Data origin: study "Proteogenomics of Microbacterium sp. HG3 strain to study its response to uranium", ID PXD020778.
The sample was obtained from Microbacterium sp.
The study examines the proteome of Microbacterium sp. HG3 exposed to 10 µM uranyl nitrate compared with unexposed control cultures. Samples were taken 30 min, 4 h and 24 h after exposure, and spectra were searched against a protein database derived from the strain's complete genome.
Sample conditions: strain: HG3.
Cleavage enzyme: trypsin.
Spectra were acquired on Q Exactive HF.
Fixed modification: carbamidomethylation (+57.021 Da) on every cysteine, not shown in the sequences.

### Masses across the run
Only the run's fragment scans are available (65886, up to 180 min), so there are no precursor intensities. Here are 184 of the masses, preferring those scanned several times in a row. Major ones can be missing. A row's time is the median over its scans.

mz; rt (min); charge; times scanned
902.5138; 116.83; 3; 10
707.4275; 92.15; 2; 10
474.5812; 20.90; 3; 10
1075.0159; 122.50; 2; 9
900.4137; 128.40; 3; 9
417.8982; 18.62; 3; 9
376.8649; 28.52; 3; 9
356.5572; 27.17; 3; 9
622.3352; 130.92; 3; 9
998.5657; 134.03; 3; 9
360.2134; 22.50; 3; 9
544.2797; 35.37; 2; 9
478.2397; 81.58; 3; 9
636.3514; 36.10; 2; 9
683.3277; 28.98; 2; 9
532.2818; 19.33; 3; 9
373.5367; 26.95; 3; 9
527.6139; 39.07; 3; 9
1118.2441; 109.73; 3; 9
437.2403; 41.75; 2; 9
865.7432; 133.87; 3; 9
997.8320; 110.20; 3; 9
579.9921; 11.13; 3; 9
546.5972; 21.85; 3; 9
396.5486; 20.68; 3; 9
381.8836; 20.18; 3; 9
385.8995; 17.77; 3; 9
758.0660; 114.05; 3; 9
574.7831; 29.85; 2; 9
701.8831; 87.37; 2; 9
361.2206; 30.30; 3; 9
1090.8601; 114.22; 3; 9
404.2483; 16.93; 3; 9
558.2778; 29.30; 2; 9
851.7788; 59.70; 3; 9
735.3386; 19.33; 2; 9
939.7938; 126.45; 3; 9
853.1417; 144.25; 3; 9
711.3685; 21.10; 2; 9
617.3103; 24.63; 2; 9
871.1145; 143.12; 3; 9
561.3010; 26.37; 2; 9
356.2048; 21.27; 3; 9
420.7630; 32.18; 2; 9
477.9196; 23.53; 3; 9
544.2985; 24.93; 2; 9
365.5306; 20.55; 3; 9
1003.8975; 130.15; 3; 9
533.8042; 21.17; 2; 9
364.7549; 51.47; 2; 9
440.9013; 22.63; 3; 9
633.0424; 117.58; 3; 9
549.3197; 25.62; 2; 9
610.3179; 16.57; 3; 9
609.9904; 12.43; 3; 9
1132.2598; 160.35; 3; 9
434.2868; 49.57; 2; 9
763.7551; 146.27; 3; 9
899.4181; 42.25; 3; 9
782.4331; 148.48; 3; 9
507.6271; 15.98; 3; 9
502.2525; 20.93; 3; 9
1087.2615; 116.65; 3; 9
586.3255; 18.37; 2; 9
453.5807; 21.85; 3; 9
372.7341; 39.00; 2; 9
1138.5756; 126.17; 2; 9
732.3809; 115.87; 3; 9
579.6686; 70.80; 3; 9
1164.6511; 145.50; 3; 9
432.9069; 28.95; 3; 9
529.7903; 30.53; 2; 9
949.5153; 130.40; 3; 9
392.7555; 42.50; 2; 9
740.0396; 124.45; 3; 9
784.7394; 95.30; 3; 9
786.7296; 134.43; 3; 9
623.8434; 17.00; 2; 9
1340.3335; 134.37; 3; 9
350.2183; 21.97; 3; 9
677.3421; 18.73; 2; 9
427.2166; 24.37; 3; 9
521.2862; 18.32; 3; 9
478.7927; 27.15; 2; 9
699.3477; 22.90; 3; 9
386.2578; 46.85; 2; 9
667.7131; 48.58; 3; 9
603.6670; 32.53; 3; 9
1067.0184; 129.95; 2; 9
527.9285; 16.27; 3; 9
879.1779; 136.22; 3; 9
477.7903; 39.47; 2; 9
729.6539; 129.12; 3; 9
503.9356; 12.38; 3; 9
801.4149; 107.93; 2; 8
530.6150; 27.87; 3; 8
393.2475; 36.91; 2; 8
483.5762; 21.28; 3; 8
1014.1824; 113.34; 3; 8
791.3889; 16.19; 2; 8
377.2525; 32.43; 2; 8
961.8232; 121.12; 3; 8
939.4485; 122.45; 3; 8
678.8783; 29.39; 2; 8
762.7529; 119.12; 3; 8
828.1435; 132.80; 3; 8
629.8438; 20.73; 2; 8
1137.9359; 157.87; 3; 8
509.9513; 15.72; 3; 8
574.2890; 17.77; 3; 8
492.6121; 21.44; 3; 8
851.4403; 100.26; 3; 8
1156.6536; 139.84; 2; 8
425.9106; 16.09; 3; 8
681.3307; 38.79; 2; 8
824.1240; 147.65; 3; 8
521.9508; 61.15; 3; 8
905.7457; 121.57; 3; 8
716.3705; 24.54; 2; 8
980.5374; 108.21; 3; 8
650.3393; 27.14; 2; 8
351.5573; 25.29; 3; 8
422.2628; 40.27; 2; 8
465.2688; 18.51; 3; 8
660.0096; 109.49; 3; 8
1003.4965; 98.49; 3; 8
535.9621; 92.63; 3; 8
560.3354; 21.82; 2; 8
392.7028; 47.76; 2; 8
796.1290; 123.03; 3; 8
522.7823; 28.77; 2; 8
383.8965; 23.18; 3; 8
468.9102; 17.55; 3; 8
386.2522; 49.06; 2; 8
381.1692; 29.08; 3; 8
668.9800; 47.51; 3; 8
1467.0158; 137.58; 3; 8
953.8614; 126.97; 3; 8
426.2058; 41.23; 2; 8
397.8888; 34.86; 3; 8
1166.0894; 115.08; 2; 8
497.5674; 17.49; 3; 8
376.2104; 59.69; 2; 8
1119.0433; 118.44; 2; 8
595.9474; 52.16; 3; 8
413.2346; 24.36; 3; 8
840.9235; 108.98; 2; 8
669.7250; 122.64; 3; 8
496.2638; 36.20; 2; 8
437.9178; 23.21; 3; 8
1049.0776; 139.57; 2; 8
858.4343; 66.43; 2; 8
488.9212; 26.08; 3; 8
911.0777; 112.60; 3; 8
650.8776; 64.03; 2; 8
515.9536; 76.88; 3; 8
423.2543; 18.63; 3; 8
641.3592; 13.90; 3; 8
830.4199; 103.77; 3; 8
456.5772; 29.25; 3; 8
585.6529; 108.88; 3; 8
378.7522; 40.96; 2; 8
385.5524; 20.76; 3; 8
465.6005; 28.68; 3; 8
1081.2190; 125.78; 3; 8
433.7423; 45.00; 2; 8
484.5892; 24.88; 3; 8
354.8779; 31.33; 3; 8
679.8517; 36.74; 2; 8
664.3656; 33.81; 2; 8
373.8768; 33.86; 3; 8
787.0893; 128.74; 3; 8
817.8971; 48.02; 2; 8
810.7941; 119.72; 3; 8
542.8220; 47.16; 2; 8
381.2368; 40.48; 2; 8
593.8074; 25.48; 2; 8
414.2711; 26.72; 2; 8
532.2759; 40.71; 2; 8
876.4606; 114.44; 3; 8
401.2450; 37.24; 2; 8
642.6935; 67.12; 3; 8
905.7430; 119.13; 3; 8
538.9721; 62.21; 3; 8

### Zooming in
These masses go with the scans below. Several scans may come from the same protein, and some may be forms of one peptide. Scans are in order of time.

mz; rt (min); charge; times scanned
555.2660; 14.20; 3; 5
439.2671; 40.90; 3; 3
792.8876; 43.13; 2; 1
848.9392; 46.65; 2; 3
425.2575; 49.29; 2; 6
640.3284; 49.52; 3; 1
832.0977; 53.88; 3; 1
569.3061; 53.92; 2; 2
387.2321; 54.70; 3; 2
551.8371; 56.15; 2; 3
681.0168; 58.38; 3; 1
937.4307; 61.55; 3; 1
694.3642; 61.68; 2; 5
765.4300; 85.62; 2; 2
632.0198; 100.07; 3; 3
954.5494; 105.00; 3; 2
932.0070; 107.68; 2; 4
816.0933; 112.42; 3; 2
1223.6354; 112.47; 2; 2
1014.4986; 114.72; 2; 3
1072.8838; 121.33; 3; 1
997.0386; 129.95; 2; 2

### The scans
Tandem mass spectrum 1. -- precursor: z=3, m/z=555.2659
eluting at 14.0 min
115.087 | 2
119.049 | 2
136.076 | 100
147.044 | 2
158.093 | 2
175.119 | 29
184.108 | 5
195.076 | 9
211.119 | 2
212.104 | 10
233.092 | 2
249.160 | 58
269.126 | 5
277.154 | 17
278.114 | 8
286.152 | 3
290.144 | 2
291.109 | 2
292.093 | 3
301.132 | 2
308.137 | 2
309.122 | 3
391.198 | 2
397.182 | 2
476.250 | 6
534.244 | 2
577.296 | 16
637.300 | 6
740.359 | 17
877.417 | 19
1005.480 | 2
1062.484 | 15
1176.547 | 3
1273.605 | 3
Proposed sequence: IYNPNGQHYTSVDR (confident)
Source protein: Pyruvate dehydrogenase (Acetyl-transferring), homodimeric type (aceE, A0ACD4BAR4, Microbacterium maritypicum)
Fragment annotation: 136.076 (immonium Y), 249.160 (a2), 175.119 (y1), 877.417 (y7), 277.154 (b2), 740.359 (y6), 577.296 (y5), 1062.484 (y9), 212.104 (internal-NP), 278.114 (internal-YN), 476.250 (y4), 637.300 (y11²⁺), 269.126 (internal-PNG), 184.108 (internal-NP-CO), 1176.547 (y10), 1273.605 (y11), 397.182 (internal-PNGQ), 534.244 (internal-PNGQH), 391.198 (b3), 301.132 (internal-HY), 290.144 (y2), 1005.480 (y8), 158.093 (y1-NH3)

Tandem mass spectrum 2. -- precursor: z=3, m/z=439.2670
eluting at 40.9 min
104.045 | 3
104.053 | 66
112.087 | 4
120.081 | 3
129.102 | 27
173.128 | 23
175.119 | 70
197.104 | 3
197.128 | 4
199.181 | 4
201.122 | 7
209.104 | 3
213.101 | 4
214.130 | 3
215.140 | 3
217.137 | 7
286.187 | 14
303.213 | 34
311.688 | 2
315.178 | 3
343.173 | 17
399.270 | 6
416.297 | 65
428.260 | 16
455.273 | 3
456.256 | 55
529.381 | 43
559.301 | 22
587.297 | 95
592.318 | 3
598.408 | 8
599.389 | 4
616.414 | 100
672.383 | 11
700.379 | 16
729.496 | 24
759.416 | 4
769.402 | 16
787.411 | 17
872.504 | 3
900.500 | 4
Proposed sequence: GREIMLSLLKR (confident)
Source protein: Pyruvate dehydrogenase (Acetyl-transferring), homodimeric type (aceE, A0ACD4BAR4, Microbacterium maritypicum)
Fragment annotation: 616.414 (y5), 587.297 (b5), 175.119 (y1), 104.053 (immonium M), 416.297 (y3), 456.256 (b4), 529.381 (y4), 303.213 (y2), 729.496 (y6), 173.128 (internal-LS-CO), 559.301 (a5), 787.411 (b7), 343.173 (b3), 769.402 (b7-H2O), 700.379 (b6), 428.260 (a4), 286.187 (y2-NH3), 672.383 (a6), 598.408 (y5-H2O), 201.122 (internal-LS), 399.270 (y3-NH3), 599.389 (y5-NH3), 759.416 (a7), 112.087 (immonium R-NH3), 900.500 (b8), 197.104 (b2-NH3), 315.178 (a3), 872.504 (a8), 214.130 (b2)

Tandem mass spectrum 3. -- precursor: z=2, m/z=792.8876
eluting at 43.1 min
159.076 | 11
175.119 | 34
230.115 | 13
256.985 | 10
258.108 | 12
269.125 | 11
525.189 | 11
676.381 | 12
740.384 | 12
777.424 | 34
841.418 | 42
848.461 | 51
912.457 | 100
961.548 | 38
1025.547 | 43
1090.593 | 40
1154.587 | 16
Proposed sequence: GSGTQEIATTM[+15.9949]AFVR (probable)
Source protein: Pyruvate dehydrogenase (Acetyl-transferring), homodimeric type (aceE, A0ACD4BAR4, Microbacterium maritypicum)
Fragment annotation: 912.457 (y8), 848.461 (y8-CH4SO), 1025.547 (y9), 841.418 (y7), 1090.593 (y10-CH4SO), 961.548 (y9-CH4SO), 777.424 (y7-CH4SO), 175.119 (y1), 1154.587 (y10), 230.115 (internal-TQ), 258.108 (internal-QE), 676.381 (y6-CH4SO), 740.384 (y6), 159.076 (internal-GT)

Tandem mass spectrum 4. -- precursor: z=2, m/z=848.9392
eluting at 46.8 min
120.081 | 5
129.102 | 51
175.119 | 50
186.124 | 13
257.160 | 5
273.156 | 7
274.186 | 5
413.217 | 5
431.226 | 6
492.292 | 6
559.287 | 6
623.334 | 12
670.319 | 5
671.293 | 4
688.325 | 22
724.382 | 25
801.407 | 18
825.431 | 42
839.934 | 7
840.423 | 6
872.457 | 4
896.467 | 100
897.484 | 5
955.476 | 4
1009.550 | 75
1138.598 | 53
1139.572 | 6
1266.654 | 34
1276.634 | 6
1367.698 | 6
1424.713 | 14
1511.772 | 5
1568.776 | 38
Proposed sequence: KGSGTQEIATTMAFVR (confident)
Source protein: Pyruvate dehydrogenase (Acetyl-transferring), homodimeric type (aceE, A0ACD4BAR4, Microbacterium maritypicum)
Fragment annotation: 896.467 (y8), 1009.550 (y9), 1138.598 (y10), 175.119 (y1), 825.431 (y7), 1568.776 (y15), 1266.654 (y11), 724.382 (y6), 688.325 (b7), 801.407 (b8), 1424.713 (y13), 186.124 (b2), 623.334 (y5), 839.934 (precursor-H2O²⁺), 273.156 (b3), 559.287 (b6), 431.226 (b5), 840.423 (precursor-NH3²⁺), 1276.634 (b13), 492.292 (y4), 1367.698 (y12), 1511.772 (y14), 670.319 (b7-H2O), 120.081 (immonium F), 274.186 (y2), 257.160 (y2-NH3), 413.217 (b5-H2O), 872.457 (b9), 955.476 (b10-H2O), 671.293 (b7-NH3)

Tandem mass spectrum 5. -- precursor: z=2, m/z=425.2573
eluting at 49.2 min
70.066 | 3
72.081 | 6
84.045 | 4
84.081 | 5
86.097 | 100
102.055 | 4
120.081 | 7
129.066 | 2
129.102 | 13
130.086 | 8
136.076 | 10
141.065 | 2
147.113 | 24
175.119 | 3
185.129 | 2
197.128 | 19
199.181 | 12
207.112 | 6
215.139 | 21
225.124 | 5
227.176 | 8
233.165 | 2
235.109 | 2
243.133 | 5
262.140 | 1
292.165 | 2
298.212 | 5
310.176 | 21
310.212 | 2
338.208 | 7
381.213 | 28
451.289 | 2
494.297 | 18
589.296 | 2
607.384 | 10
Proposed sequence: ELLLAYK (confident)
Source protein: Pyruvate dehydrogenase (Acetyl-transferring), homodimeric type (aceE, A0ACD4BAR4, Microbacterium maritypicum)
Fragment annotation: 86.097 (immonium L/I), 381.213 (y3), 147.113 (y1), 310.176 (y2), 215.139 (a2), 494.297 (y4), 129.102 (y1-H2O), 199.181 (internal-LL-CO), 607.384 (y5), 136.076 (immonium Y), 130.086 (y1-NH3), 227.176 (internal-LL), 338.208 (b3-H2O), 207.112 (internal-AY-CO), 84.081 (immonium K-NH3), 243.133 (b2), 298.212 (internal-LLA), 225.124 (b2-H2O), 102.055 (a1), 84.045 (immonium E-H2O), 292.165 (y2-H2O), 235.109 (internal-AY), 185.129 (internal-LA), 451.289 (b4-H2O)

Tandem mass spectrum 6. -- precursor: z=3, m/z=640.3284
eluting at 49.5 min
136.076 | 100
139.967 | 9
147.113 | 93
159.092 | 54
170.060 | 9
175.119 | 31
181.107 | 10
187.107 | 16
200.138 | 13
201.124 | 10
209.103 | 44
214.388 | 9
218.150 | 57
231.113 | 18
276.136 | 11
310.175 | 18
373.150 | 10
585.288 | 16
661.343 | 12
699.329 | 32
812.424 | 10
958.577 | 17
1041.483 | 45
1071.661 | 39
Proposed sequence: RANGWNLNDMRYPLAK (probable)
Fragment annotation: 136.076 (immonium Y), 147.113 (y1), 218.150 (y2), 159.092 (immonium W), 1041.483 (b9), 699.329 (b6), 585.288 (b5), 200.138 (y2-H2O), 812.424 (b7), 201.124 (y2-NH3)

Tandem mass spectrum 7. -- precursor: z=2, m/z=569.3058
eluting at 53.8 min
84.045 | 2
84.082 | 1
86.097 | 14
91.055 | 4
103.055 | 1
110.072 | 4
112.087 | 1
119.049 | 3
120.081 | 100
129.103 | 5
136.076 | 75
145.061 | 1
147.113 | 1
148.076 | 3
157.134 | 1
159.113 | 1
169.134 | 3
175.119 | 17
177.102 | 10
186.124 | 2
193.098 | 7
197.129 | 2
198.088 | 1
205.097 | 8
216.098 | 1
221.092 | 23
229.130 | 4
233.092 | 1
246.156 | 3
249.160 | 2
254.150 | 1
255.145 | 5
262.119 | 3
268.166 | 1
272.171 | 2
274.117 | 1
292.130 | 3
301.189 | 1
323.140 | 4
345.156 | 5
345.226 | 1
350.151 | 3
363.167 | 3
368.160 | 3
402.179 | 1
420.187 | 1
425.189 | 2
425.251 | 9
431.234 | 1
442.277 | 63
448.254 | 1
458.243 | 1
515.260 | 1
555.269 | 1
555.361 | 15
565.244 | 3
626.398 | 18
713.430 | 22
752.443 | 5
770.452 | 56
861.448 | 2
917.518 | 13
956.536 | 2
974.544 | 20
Proposed sequence: YGFGSAIPVAR (confident)
Fragment annotation: 120.081 (immonium F), 136.076 (immonium Y), 442.277 (y4), 770.452 (y8), 221.092 (b2), 713.430 (y7), 974.544 (y10), 626.398 (y6), 175.119 (y1), 555.361 (y5), 86.097 (immonium L/I), 917.518 (y9), 177.102 (internal-GF-CO), 425.251 (y4-NH3), 205.097 (internal-GF), 193.098 (a2), 752.443 (y8-H2O), 229.130 (y2-NH3), 169.134 (internal-PV-CO), 368.160 (b3), 363.167 (internal-FGSA), 292.130 (internal-FGS), 246.156 (y2), 262.119 (internal-GFG), 565.244 (b6-H2O), 350.151 (b3-H2O), 956.536 (y10-H2O), 197.129 (internal-PV), 216.098 (internal-GSA), 268.166 (internal-PVA), 112.087 (immonium R-NH3), 145.061 (internal-GS), 274.117 (internal-FGS-H2O), 345.226 (y3), 198.088 (internal-GSA-H2O)

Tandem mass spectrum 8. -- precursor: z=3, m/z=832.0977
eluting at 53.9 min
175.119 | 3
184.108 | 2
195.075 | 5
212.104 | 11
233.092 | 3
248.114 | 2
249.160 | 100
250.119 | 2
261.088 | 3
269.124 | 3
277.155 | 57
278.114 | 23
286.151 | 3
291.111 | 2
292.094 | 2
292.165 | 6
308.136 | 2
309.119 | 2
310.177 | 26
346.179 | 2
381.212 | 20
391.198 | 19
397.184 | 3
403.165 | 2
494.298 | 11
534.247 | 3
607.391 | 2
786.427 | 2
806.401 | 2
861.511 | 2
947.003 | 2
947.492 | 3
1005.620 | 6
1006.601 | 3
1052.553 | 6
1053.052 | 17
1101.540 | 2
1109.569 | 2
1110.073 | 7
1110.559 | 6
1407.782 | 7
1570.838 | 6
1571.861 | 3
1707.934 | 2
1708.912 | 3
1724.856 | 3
Relative to scan 1, this peptide measures about 830.50 Da heavier. Shared peaks include that scan's b2 and b3. Shifted by that mass, divided by the ion's charge: scan 1's y1 to 1005.620 (y8 here), y5 to 1407.782 (y12 here), y6 to 1570.838 (y13 here), y7 to 1707.934 (y14 here), y11²⁺ to 1052.553 (y18²⁺ here).
Proposed sequence: IYNPNGQHYTSVDRELLLAYK (confident)
Source protein: Pyruvate dehydrogenase (Acetyl-transferring), homodimeric type (aceE, A0ACD4BAR4, Microbacterium maritypicum)
Fragment annotation: 249.160 (a2), 277.155 (b2), 310.177 (y2), 278.114 (internal-YN), 381.212 (y3), 391.198 (b3), 212.104 (internal-NP), 494.298 (y4), 1407.782 (y12), 1052.553 (y18²⁺), 1570.838 (y13), 1005.620 (y8), 292.165 (y2-H2O), 397.184 (internal-PNGQ), 534.247 (internal-PNGQH), 269.124 (internal-PNG), 286.151 (internal-RE), 184.108 (internal-NP-CO), 947.003 (y16²⁺), 1109.569 (y19²⁺), 1707.934 (y14), 607.391 (y5), 250.119 (internal-YN-CO)

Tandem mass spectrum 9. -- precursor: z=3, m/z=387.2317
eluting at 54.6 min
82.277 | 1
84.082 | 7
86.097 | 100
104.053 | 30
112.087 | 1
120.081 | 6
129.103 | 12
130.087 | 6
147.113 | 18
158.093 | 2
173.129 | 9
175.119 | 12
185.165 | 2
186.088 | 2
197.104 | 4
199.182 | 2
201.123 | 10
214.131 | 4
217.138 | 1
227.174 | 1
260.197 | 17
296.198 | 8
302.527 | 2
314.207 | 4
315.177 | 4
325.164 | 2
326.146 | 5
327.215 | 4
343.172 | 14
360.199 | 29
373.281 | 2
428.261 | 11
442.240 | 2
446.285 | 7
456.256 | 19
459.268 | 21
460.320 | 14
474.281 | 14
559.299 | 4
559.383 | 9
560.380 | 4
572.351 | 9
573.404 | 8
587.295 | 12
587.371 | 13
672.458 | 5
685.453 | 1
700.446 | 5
Against scan 2, the neutral mass is about 156.11 Da lighter. Shared peaks include that scan's b2, b3, b4 and b5. Shifted by that mass: scan 2's y2 to 147.113 (y1 here), y3 to 260.197 (y2 here), y4 to 373.281 (y3 here), y5 to 460.320 (y4 here), y6 to 573.404 (y5 here).
Proposed sequence: GREIMLSLLK (probable)
Source protein: Pyruvate dehydrogenase (Acetyl-transferring), homodimeric type (aceE, A0ACD4BAR4, Microbacterium maritypicum)
Fragment annotation: 86.097 (immonium L/I), 104.053 (immonium M), 456.256 (b4), 147.113 (y1), 260.197 (y2), 460.320 (y4), 343.172 (b3), 587.295 (b5), 129.103 (y1-H2O), 428.261 (a4), 201.123 (internal-LS), 173.129 (internal-LS-CO), 573.404 (y5), 296.198 (internal-LSL-H2O), 84.082 (immonium K-NH3), 130.087 (y1-NH3), 326.146 (b3-NH3), 559.299 (a5), 315.177 (a3), 214.131 (b2), 197.104 (b2-NH3), 314.207 (internal-LSL), 373.281 (y3), 199.182 (internal-LL-CO), 325.164 (b3-H2O), 442.240 (b8-NH3²⁺), 112.087 (immonium R-NH3), 227.174 (internal-LL)
Likely co-fragmented peptide: RGLFLLVGQR, 3+, precursor 386.91. Ions: 175.119 (y1), 327.215 (b3), 360.199 (y3), 459.268 (y4), 474.281 (b4), 572.351 (y5), 587.371 (b5)

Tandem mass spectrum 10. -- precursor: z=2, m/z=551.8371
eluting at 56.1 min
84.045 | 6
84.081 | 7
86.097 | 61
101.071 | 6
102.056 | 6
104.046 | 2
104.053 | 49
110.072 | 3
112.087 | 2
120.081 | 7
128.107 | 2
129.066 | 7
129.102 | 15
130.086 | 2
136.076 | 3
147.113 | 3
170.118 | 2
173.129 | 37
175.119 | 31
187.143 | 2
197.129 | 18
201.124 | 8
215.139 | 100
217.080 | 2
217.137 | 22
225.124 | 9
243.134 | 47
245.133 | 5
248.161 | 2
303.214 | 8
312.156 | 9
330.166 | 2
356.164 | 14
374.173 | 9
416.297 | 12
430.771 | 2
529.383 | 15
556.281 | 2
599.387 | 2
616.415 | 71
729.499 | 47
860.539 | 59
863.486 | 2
Relative to scan 2, this peptide measures about 213.12 Da lighter. Shared peaks include scan 2's y1, y2, y3, y4, y5 and y6. Moved by the same mass: that scan's b4 to 243.134 (b2 here), b5 to 374.173 (b3 here).
Proposed sequence: EIMLSLLKR (confident)
Source protein: Pyruvate dehydrogenase (Acetyl-transferring), homodimeric type (aceE, A0ACD4BAR4, Microbacterium maritypicum)
Fragment annotation: 215.139 (a2), 616.415 (y5), 86.097 (immonium L/I), 860.539 (y7), 104.053 (immonium M), 729.499 (y6), 243.134 (b2), 173.129 (internal-LS-CO), 175.119 (y1), 217.137 (internal-IM-CO), 529.383 (y4), 356.164 (b3-H2O), 416.297 (y3), 225.124 (b2-H2O), 374.173 (b3), 303.214 (y2), 201.124 (internal-LS), 84.081 (immonium K-NH3), 102.056 (a1), 84.045 (immonium E-H2O), 245.133 (internal-IM), 599.387 (y5-NH3), 430.771 (y7²⁺), 556.281 (b5-H2O), 112.087 (immonium R-NH3)

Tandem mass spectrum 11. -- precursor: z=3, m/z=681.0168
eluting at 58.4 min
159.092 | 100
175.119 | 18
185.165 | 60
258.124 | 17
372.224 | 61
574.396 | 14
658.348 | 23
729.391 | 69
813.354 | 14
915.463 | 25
Proposed sequence: VITNAEEAQVAWAATNPQK (possible)
Fragment annotation: 159.092 (immonium W), 729.391 (y7), 372.224 (y3), 185.165 (a2), 915.463 (y8), 658.348 (y6), 258.124 (internal-AW)

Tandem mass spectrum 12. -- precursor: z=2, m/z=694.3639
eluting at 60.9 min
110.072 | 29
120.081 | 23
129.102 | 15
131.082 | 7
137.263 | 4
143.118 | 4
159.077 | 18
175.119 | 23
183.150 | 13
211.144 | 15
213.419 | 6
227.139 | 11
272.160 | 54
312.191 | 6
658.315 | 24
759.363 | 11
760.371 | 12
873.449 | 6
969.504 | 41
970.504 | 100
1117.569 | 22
Proposed sequence: SAIFPLTPEQER (confident)
Fragment annotation: 272.160 (b3), 969.504 (y8), 658.315 (y5), 120.081 (immonium F), 175.119 (y1), 159.077 (b2), 211.144 (internal-PL), 183.150 (internal-PL-CO), 759.363 (y6), 131.082 (a2), 312.191 (internal-PLT)

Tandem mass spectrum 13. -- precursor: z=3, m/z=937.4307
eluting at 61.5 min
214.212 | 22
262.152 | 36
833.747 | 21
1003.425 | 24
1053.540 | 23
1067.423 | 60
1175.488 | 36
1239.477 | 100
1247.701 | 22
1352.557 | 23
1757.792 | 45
Proposed sequence: GIKDTSQSHVWAFLGDGEM[+15.9949]DEVESR picked at isotope +1 (possible)
Fragment annotation: 1239.477 (y11), 1067.423 (y9), 262.152 (y2), 1003.425 (y9-CH4SO), 1053.540 (b10), 1352.557 (y12)

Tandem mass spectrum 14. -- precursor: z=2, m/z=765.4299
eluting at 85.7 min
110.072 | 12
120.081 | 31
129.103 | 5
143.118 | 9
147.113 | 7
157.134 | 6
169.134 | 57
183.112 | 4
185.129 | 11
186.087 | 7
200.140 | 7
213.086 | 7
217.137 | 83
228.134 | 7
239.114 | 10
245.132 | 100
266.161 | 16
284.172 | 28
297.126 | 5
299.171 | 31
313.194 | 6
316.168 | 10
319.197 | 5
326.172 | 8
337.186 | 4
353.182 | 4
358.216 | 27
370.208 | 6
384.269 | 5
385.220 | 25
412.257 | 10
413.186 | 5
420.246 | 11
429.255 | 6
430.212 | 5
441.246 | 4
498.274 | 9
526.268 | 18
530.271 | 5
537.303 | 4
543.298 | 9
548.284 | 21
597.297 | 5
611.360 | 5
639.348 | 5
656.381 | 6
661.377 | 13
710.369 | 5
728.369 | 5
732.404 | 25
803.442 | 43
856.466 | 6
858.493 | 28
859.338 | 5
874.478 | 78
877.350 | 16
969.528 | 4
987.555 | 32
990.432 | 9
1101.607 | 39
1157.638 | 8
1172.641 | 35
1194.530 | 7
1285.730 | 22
Proposed sequence: LMLANLAAALYTHK (confident)
Source protein: Large ribosomal subunit protein bL17 (rplQ, A0A4Y4B5E9, Microbacterium maritypicum)
Fragment annotation: 245.132 (b2), 217.137 (a2), 874.478 (y8), 803.442 (y7), 1101.607 (y10), 1172.641 (y11), 987.555 (y9), 299.171 (internal-LAN), 284.172 (y2), 358.216 (b3), 732.404 (y6), 385.220 (y3), 1285.730 (y12), 548.284 (y4), 526.268 (b5-NH3), 266.161 (y2-H2O), 110.072 (immonium H), 185.129 (internal-LA), 316.168 (internal-MLA), 239.114 (internal-TH), 412.257 (internal-LANL), 543.298 (b5), 186.087 (internal-AN), 228.134 (internal-NL), 200.140 (internal-NL-CO), 147.113 (y1), 429.255 (b4), 856.466 (y8-H2O), 656.381 (b6), 157.134 (internal-LA-CO), 370.208 (internal-ANLA), 639.348 (b6-NH3), 129.103 (y1-H2O), 430.212 (internal-MLAN), 530.271 (y4-H2O)
Likely co-fragmented peptide: TGHM[+15.9949]FASEIFGIEPDLITTAK, 3+, precursor 765.38. Ions: 319.197 (y3), 420.246 (y4), 858.493 (y8), 877.350 (b8), 990.432 (b9), 1157.638 (y11), 1194.530 (b11)

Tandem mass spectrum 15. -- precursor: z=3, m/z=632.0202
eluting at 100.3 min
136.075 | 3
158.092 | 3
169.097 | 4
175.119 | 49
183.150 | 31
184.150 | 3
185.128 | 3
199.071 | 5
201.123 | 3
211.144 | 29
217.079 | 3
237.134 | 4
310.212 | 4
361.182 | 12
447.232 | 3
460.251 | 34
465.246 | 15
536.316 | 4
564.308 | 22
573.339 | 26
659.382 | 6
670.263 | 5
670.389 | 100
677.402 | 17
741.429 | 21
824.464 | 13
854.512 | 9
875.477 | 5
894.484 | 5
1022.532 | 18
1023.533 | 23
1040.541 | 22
Proposed sequence: EVVHVLFSEIAPLVADR (confident)
Source protein: Large ribosomal subunit protein bL17 (rplQ, A0A4Y4B5E9, Microbacterium maritypicum)
Fragment annotation: 670.389 (y6), 175.119 (y1), 460.251 (y4), 183.150 (internal-PL-CO), 211.144 (internal-PL), 573.339 (y5), 564.308 (b5), 1040.541 (b9), 741.429 (y7), 1022.532 (b9-H2O), 677.402 (b6), 465.246 (b4), 824.464 (b7), 361.182 (y3), 854.512 (y8), 659.382 (b6-H2O), 237.134 (internal-VH), 310.212 (internal-PLV), 169.097 (internal-AP), 536.316 (a5), 447.232 (b4-H2O), 158.092 (y1-NH3), 201.123 (a2), 185.128 (internal-IA)

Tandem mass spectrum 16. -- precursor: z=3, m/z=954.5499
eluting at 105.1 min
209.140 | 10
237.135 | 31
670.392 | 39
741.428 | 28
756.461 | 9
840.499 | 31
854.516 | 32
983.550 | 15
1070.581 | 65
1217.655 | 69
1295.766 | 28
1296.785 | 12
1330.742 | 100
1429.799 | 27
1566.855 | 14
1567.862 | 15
Relative to scan 15, the neutral mass is about 967.59 Da heavier. Shared peaks include that scan's y6, y7 and y8.
Proposed sequence: RVLSVIGDKEVVHVLFSEIAPLVADR (probable)
Source protein: Large ribosomal subunit protein bL17 (rplQ, A0A4Y4B5E9, Microbacterium maritypicum)
Fragment annotation: 1330.742 (y12), 1217.655 (y11), 1070.581 (y10), 670.392 (y6), 854.516 (y8), 840.499 (b8), 237.135 (internal-VH), 1295.766 (b12), 741.428 (y7), 1429.799 (y13), 1567.862 (y14 M+1), 983.550 (y9), 1566.855 (y14), 209.140 (internal-VH-CO)

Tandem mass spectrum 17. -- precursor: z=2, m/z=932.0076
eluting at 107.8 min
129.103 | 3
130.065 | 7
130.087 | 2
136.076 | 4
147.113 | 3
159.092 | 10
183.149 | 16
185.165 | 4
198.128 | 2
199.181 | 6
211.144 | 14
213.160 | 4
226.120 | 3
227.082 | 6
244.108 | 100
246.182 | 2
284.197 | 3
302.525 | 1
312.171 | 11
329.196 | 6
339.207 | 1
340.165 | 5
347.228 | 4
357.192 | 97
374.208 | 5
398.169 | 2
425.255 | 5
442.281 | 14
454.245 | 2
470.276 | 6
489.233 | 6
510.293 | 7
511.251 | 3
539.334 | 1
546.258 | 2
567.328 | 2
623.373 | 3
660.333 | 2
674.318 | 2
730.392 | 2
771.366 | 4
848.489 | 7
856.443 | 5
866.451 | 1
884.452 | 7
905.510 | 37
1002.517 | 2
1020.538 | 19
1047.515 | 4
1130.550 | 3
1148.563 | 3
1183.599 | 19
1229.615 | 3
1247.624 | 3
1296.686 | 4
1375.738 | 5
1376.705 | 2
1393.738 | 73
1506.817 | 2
Proposed sequence: WGLIPLYNGPQIYTVK picked at isotope +1 (probable)
Source protein: ABC transporter family substrate-binding protein (F6W70_09620, A0AAD4A024, Microbacterium maritypicum)
Fragment annotation: 244.108 (b2), 357.192 (b3), 905.510 (y8), 183.149 (internal-IP-CO), 442.281 (a4), 211.144 (internal-IP), 159.092 (immonium W), 510.293 (y4), 848.489 (y7), 329.196 (a3), 470.276 (b4), 1375.738 (y12-NH3), 374.208 (internal-PLY), 136.076 (immonium Y), 347.228 (y3), 226.120 (internal-PQ), 147.113 (y1), 623.373 (y5), 129.103 (y1-H2O), 284.197 (internal-GLI), 567.328 (b5), 130.087 (y1-NH3), 1002.517 (y9-NH3), 246.182 (y2), 539.334 (a5)

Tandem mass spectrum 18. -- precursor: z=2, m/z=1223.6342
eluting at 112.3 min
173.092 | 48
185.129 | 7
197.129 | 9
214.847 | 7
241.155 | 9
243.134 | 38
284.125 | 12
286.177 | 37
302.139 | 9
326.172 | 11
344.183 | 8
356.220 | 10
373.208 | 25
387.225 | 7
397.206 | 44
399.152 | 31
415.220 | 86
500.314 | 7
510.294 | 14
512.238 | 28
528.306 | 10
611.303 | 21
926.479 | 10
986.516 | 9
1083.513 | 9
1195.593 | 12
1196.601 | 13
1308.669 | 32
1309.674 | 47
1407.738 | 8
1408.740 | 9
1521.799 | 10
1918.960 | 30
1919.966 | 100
Proposed sequence: TAIELPDADLVLLNDDDLTYVK (probable)
Fragment annotation: 1919.966 (b18-NH3), 415.220 (b4), 173.092 (b2), 1309.674 (y11 M+1), 397.206 (b4-H2O), 243.134 (internal-IE), 286.177 (b3), 1308.669 (y11), 399.152 (internal-PDAD), 1918.960 (y17), 512.238 (internal-PDADL), 611.303 (internal-PDADLV), 510.294 (y4), 1196.601 (y10 M+1), 284.125 (internal-PDA), 1195.593 (y10), 326.172 (internal-LPD), 356.220 (internal-IEL), 528.306 (b5), 1408.740 (y12 M+1), 1407.738 (y12), 387.225 (a4), 185.129 (internal-AI)

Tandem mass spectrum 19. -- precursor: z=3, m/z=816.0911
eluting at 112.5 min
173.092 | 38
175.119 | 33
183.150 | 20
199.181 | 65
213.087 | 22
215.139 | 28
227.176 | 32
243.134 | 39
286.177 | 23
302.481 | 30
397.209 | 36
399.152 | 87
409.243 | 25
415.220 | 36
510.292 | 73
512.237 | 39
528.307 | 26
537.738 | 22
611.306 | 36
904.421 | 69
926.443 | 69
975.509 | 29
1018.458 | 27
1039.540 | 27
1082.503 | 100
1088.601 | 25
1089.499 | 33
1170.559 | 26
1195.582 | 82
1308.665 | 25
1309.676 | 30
Same neutral mass as scan 18, at another charge and at about the same time. The peaks in common include that scan's b2, b3, b4, b5, y4, y10 and y11.
Proposed sequence: TAIELPDADLVLLNDDDLTYVK (confident)
Fragment annotation: 1082.503 (y9), 399.152 (internal-PDAD), 1195.582 (y10), 510.292 (y4), 926.443 (b9), 199.181 (internal-LL-CO), 512.237 (internal-PDADL), 243.134 (internal-IE), 173.092 (b2), 415.220 (b4), 611.306 (internal-PDADLV), 397.209 (b4-H2O), 227.176 (internal-LL), 1309.676 (y11 M+1), 215.139 (internal-LT), 1039.540 (b10), 528.307 (b5), 1308.665 (y11), 409.243 (y3), 286.177 (b3), 213.087 (internal-PD)

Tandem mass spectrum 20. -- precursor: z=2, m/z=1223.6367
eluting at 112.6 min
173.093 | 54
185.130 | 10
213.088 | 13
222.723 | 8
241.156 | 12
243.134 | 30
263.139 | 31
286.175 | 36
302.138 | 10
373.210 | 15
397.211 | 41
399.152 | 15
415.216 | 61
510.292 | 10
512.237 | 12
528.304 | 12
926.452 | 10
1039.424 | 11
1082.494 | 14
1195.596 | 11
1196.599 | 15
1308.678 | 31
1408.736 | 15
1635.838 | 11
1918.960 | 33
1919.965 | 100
Same precursor as scan 18 and at about the same time. Recurring here: scan 18's b2, b3, b4, b5, y4, y10, y11 and y17.
Proposed sequence: TAIELPDADLVLLNDDDLTYVK (probable)
Fragment annotation: 1919.965 (b18-NH3), 415.216 (b4), 173.093 (b2), 397.211 (b4-H2O), 286.175 (b3), 1918.960 (y17), 263.139 (internal-YV), 1308.678 (y11), 243.134 (internal-IE), 1196.599 (y10 M+1), 399.152 (internal-PDAD), 1082.494 (y9), 213.088 (internal-PD), 512.237 (internal-PDADL), 528.304 (b5), 1635.838 (y14), 1195.596 (y10), 185.130 (internal-AI), 510.292 (y4), 926.452 (b9)

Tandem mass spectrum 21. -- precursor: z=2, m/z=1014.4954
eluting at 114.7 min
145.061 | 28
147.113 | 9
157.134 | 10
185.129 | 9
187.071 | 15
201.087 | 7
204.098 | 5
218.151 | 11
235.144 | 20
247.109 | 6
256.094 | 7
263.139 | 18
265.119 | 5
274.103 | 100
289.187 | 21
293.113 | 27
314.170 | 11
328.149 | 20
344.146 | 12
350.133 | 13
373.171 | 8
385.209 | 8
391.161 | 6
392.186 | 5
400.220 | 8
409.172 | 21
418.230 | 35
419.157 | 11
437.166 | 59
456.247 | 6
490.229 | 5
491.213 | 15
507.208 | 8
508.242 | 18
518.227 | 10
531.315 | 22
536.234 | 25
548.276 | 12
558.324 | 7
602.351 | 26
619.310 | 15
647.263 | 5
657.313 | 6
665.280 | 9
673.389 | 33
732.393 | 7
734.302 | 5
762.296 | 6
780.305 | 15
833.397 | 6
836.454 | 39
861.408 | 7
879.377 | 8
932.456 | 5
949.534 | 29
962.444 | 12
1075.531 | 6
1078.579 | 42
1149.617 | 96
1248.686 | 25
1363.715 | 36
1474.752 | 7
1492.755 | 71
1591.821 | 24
Proposed sequence: SGEYVEDVAELYAAIEAAK (confident)
Fragment annotation: 274.103 (b3), 1149.617 (y11), 1492.755 (y14), 437.166 (b4), 1078.579 (y10), 836.454 (y8), 1363.715 (y13), 418.230 (y4), 673.389 (y7), 949.534 (y9), 145.061 (b2), 293.113 (internal-EY), 602.351 (y6), 1248.686 (y12), 536.234 (b5), 1591.821 (y15), 531.315 (y5), 409.172 (a4), 289.187 (y3), 235.144 (internal-YV-CO), 263.139 (internal-YV), 508.242 (a5), 187.071 (internal-GE), 780.305 (b7), 350.133 (internal-GEY), 344.146 (internal-VED), 218.151 (y2), 419.157 (b4-H2O), 314.170 (internal-AEL), 518.227 (b5-H2O), 157.134 (internal-AI-CO), 147.113 (y1), 185.129 (internal-AI), 665.280 (b6), 507.208 (internal-YVED), 385.209 (internal-AAIE), 400.220 (y4-H2O), 879.377 (b8), 201.087 (internal-AE), 1474.752 (y14-H2O), 256.094 (b3-H2O), 762.296 (b7-H2O), 265.119 (internal-EY-CO), 647.263 (b6-H2O)

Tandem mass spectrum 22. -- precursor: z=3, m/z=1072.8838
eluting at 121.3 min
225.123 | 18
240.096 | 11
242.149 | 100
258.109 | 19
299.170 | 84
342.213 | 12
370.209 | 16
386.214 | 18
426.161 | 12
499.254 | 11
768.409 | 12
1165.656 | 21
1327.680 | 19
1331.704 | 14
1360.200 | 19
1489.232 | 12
Proposed sequence: LQGAEGPVVAVSDFMHAVQDQIRPWVPNR (probable)
Source protein: Pyruvate dehydrogenase (Acetyl-transferring), homodimeric type (aceE, A0ACD4BAR4, Microbacterium maritypicum)
Fragment annotation: 242.149 (b2), 299.170 (b3), 1165.656 (y9), 258.109 (internal-GAE), 386.214 (y3), 225.123 (b2-NH3), 370.209 (b4), 768.409 (y6), 342.213 (a4), 499.254 (b5), 240.096 (internal-GAE-H2O)

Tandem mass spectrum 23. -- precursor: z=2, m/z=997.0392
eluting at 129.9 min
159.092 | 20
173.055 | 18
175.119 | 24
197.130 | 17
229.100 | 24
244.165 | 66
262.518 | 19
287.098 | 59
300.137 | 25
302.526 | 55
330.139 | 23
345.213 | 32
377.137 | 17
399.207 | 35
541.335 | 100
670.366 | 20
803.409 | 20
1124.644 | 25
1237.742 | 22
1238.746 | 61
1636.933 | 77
Proposed sequence: GDNAPMAVIELVLEPVTPK (probable)
Source protein: Large ribosomal subunit protein bL17 (rplQ, A0A4Y4B5E9, Microbacterium maritypicum)
Fragment annotation: 541.335 (y5), 244.165 (y2), 287.098 (b3), 399.207 (internal-PMAV), 345.213 (y3), 300.137 (internal-APM), 1124.644 (y10), 229.100 (internal-PM), 1237.742 (y11), 670.366 (y6), 173.055 (b2), 197.130 (internal-PV)

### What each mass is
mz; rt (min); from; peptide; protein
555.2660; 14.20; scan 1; IYNPNGQHYTSVDR; aceE
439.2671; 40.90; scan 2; GREIMLSLLKR; aceE
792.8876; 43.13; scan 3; GSGTQEIATTM[+15.9949]AFVR; aceE
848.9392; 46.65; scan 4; KGSGTQEIATTMAFVR; aceE
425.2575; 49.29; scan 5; ELLLAYK; aceE
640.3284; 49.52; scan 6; RANGWNLNDMRYPLAK; -
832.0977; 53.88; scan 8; IYNPNGQHYTSVDRELLLAYK; aceE
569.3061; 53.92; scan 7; YGFGSAIPVAR; -
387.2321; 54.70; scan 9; GREIMLSLLK; aceE
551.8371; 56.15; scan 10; EIMLSLLKR; aceE
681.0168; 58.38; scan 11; VITNAEEAQVAWAATNPQK (uncertain); -
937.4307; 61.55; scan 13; GIKDTSQSHVWAFLGDGEM[+15.9949]DEVESR picked at isotope +1 (uncertain); -
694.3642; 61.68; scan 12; SAIFPLTPEQER; -
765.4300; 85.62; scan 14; LMLANLAAALYTHK; rplQ
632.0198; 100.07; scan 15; EVVHVLFSEIAPLVADR; rplQ
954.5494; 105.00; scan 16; RVLSVIGDKEVVHVLFSEIAPLVADR; rplQ
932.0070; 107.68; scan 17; WGLIPLYNGPQIYTVK picked at isotope +1; ABC transporter family substrate-binding protein (A0AAD4A024)
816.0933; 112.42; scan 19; TAIELPDADLVLLNDDDLTYVK; -
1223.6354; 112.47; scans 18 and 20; TAIELPDADLVLLNDDDLTYVK; -
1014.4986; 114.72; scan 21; SGEYVEDVAELYAAIEAAK; -
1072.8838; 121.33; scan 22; LQGAEGPVVAVSDFMHAVQDQIRPWVPNR; aceE
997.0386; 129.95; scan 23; GDNAPMAVIELVLEPVTPK; rplQ

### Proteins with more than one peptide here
- Scans 1, 2, 3, 4, 5, 8, 9, 10 and 22: 9 peptides of Pyruvate dehydrogenase (Acetyl-transferring), homodimeric type (aceE, A0ACD4BAR4, Microbacterium maritypicum). These scans cover residues 40-50, 498-513, 550-570 and 808-836 of its 908 residues.
- Scans 14, 15, 16 and 23: 4 peptides of Large ribosomal subunit protein bL17 (rplQ, A0A4Y4B5E9, Microbacterium maritypicum). These scans cover residues 19-32, 65-90 and 105-123 of its 186 residues.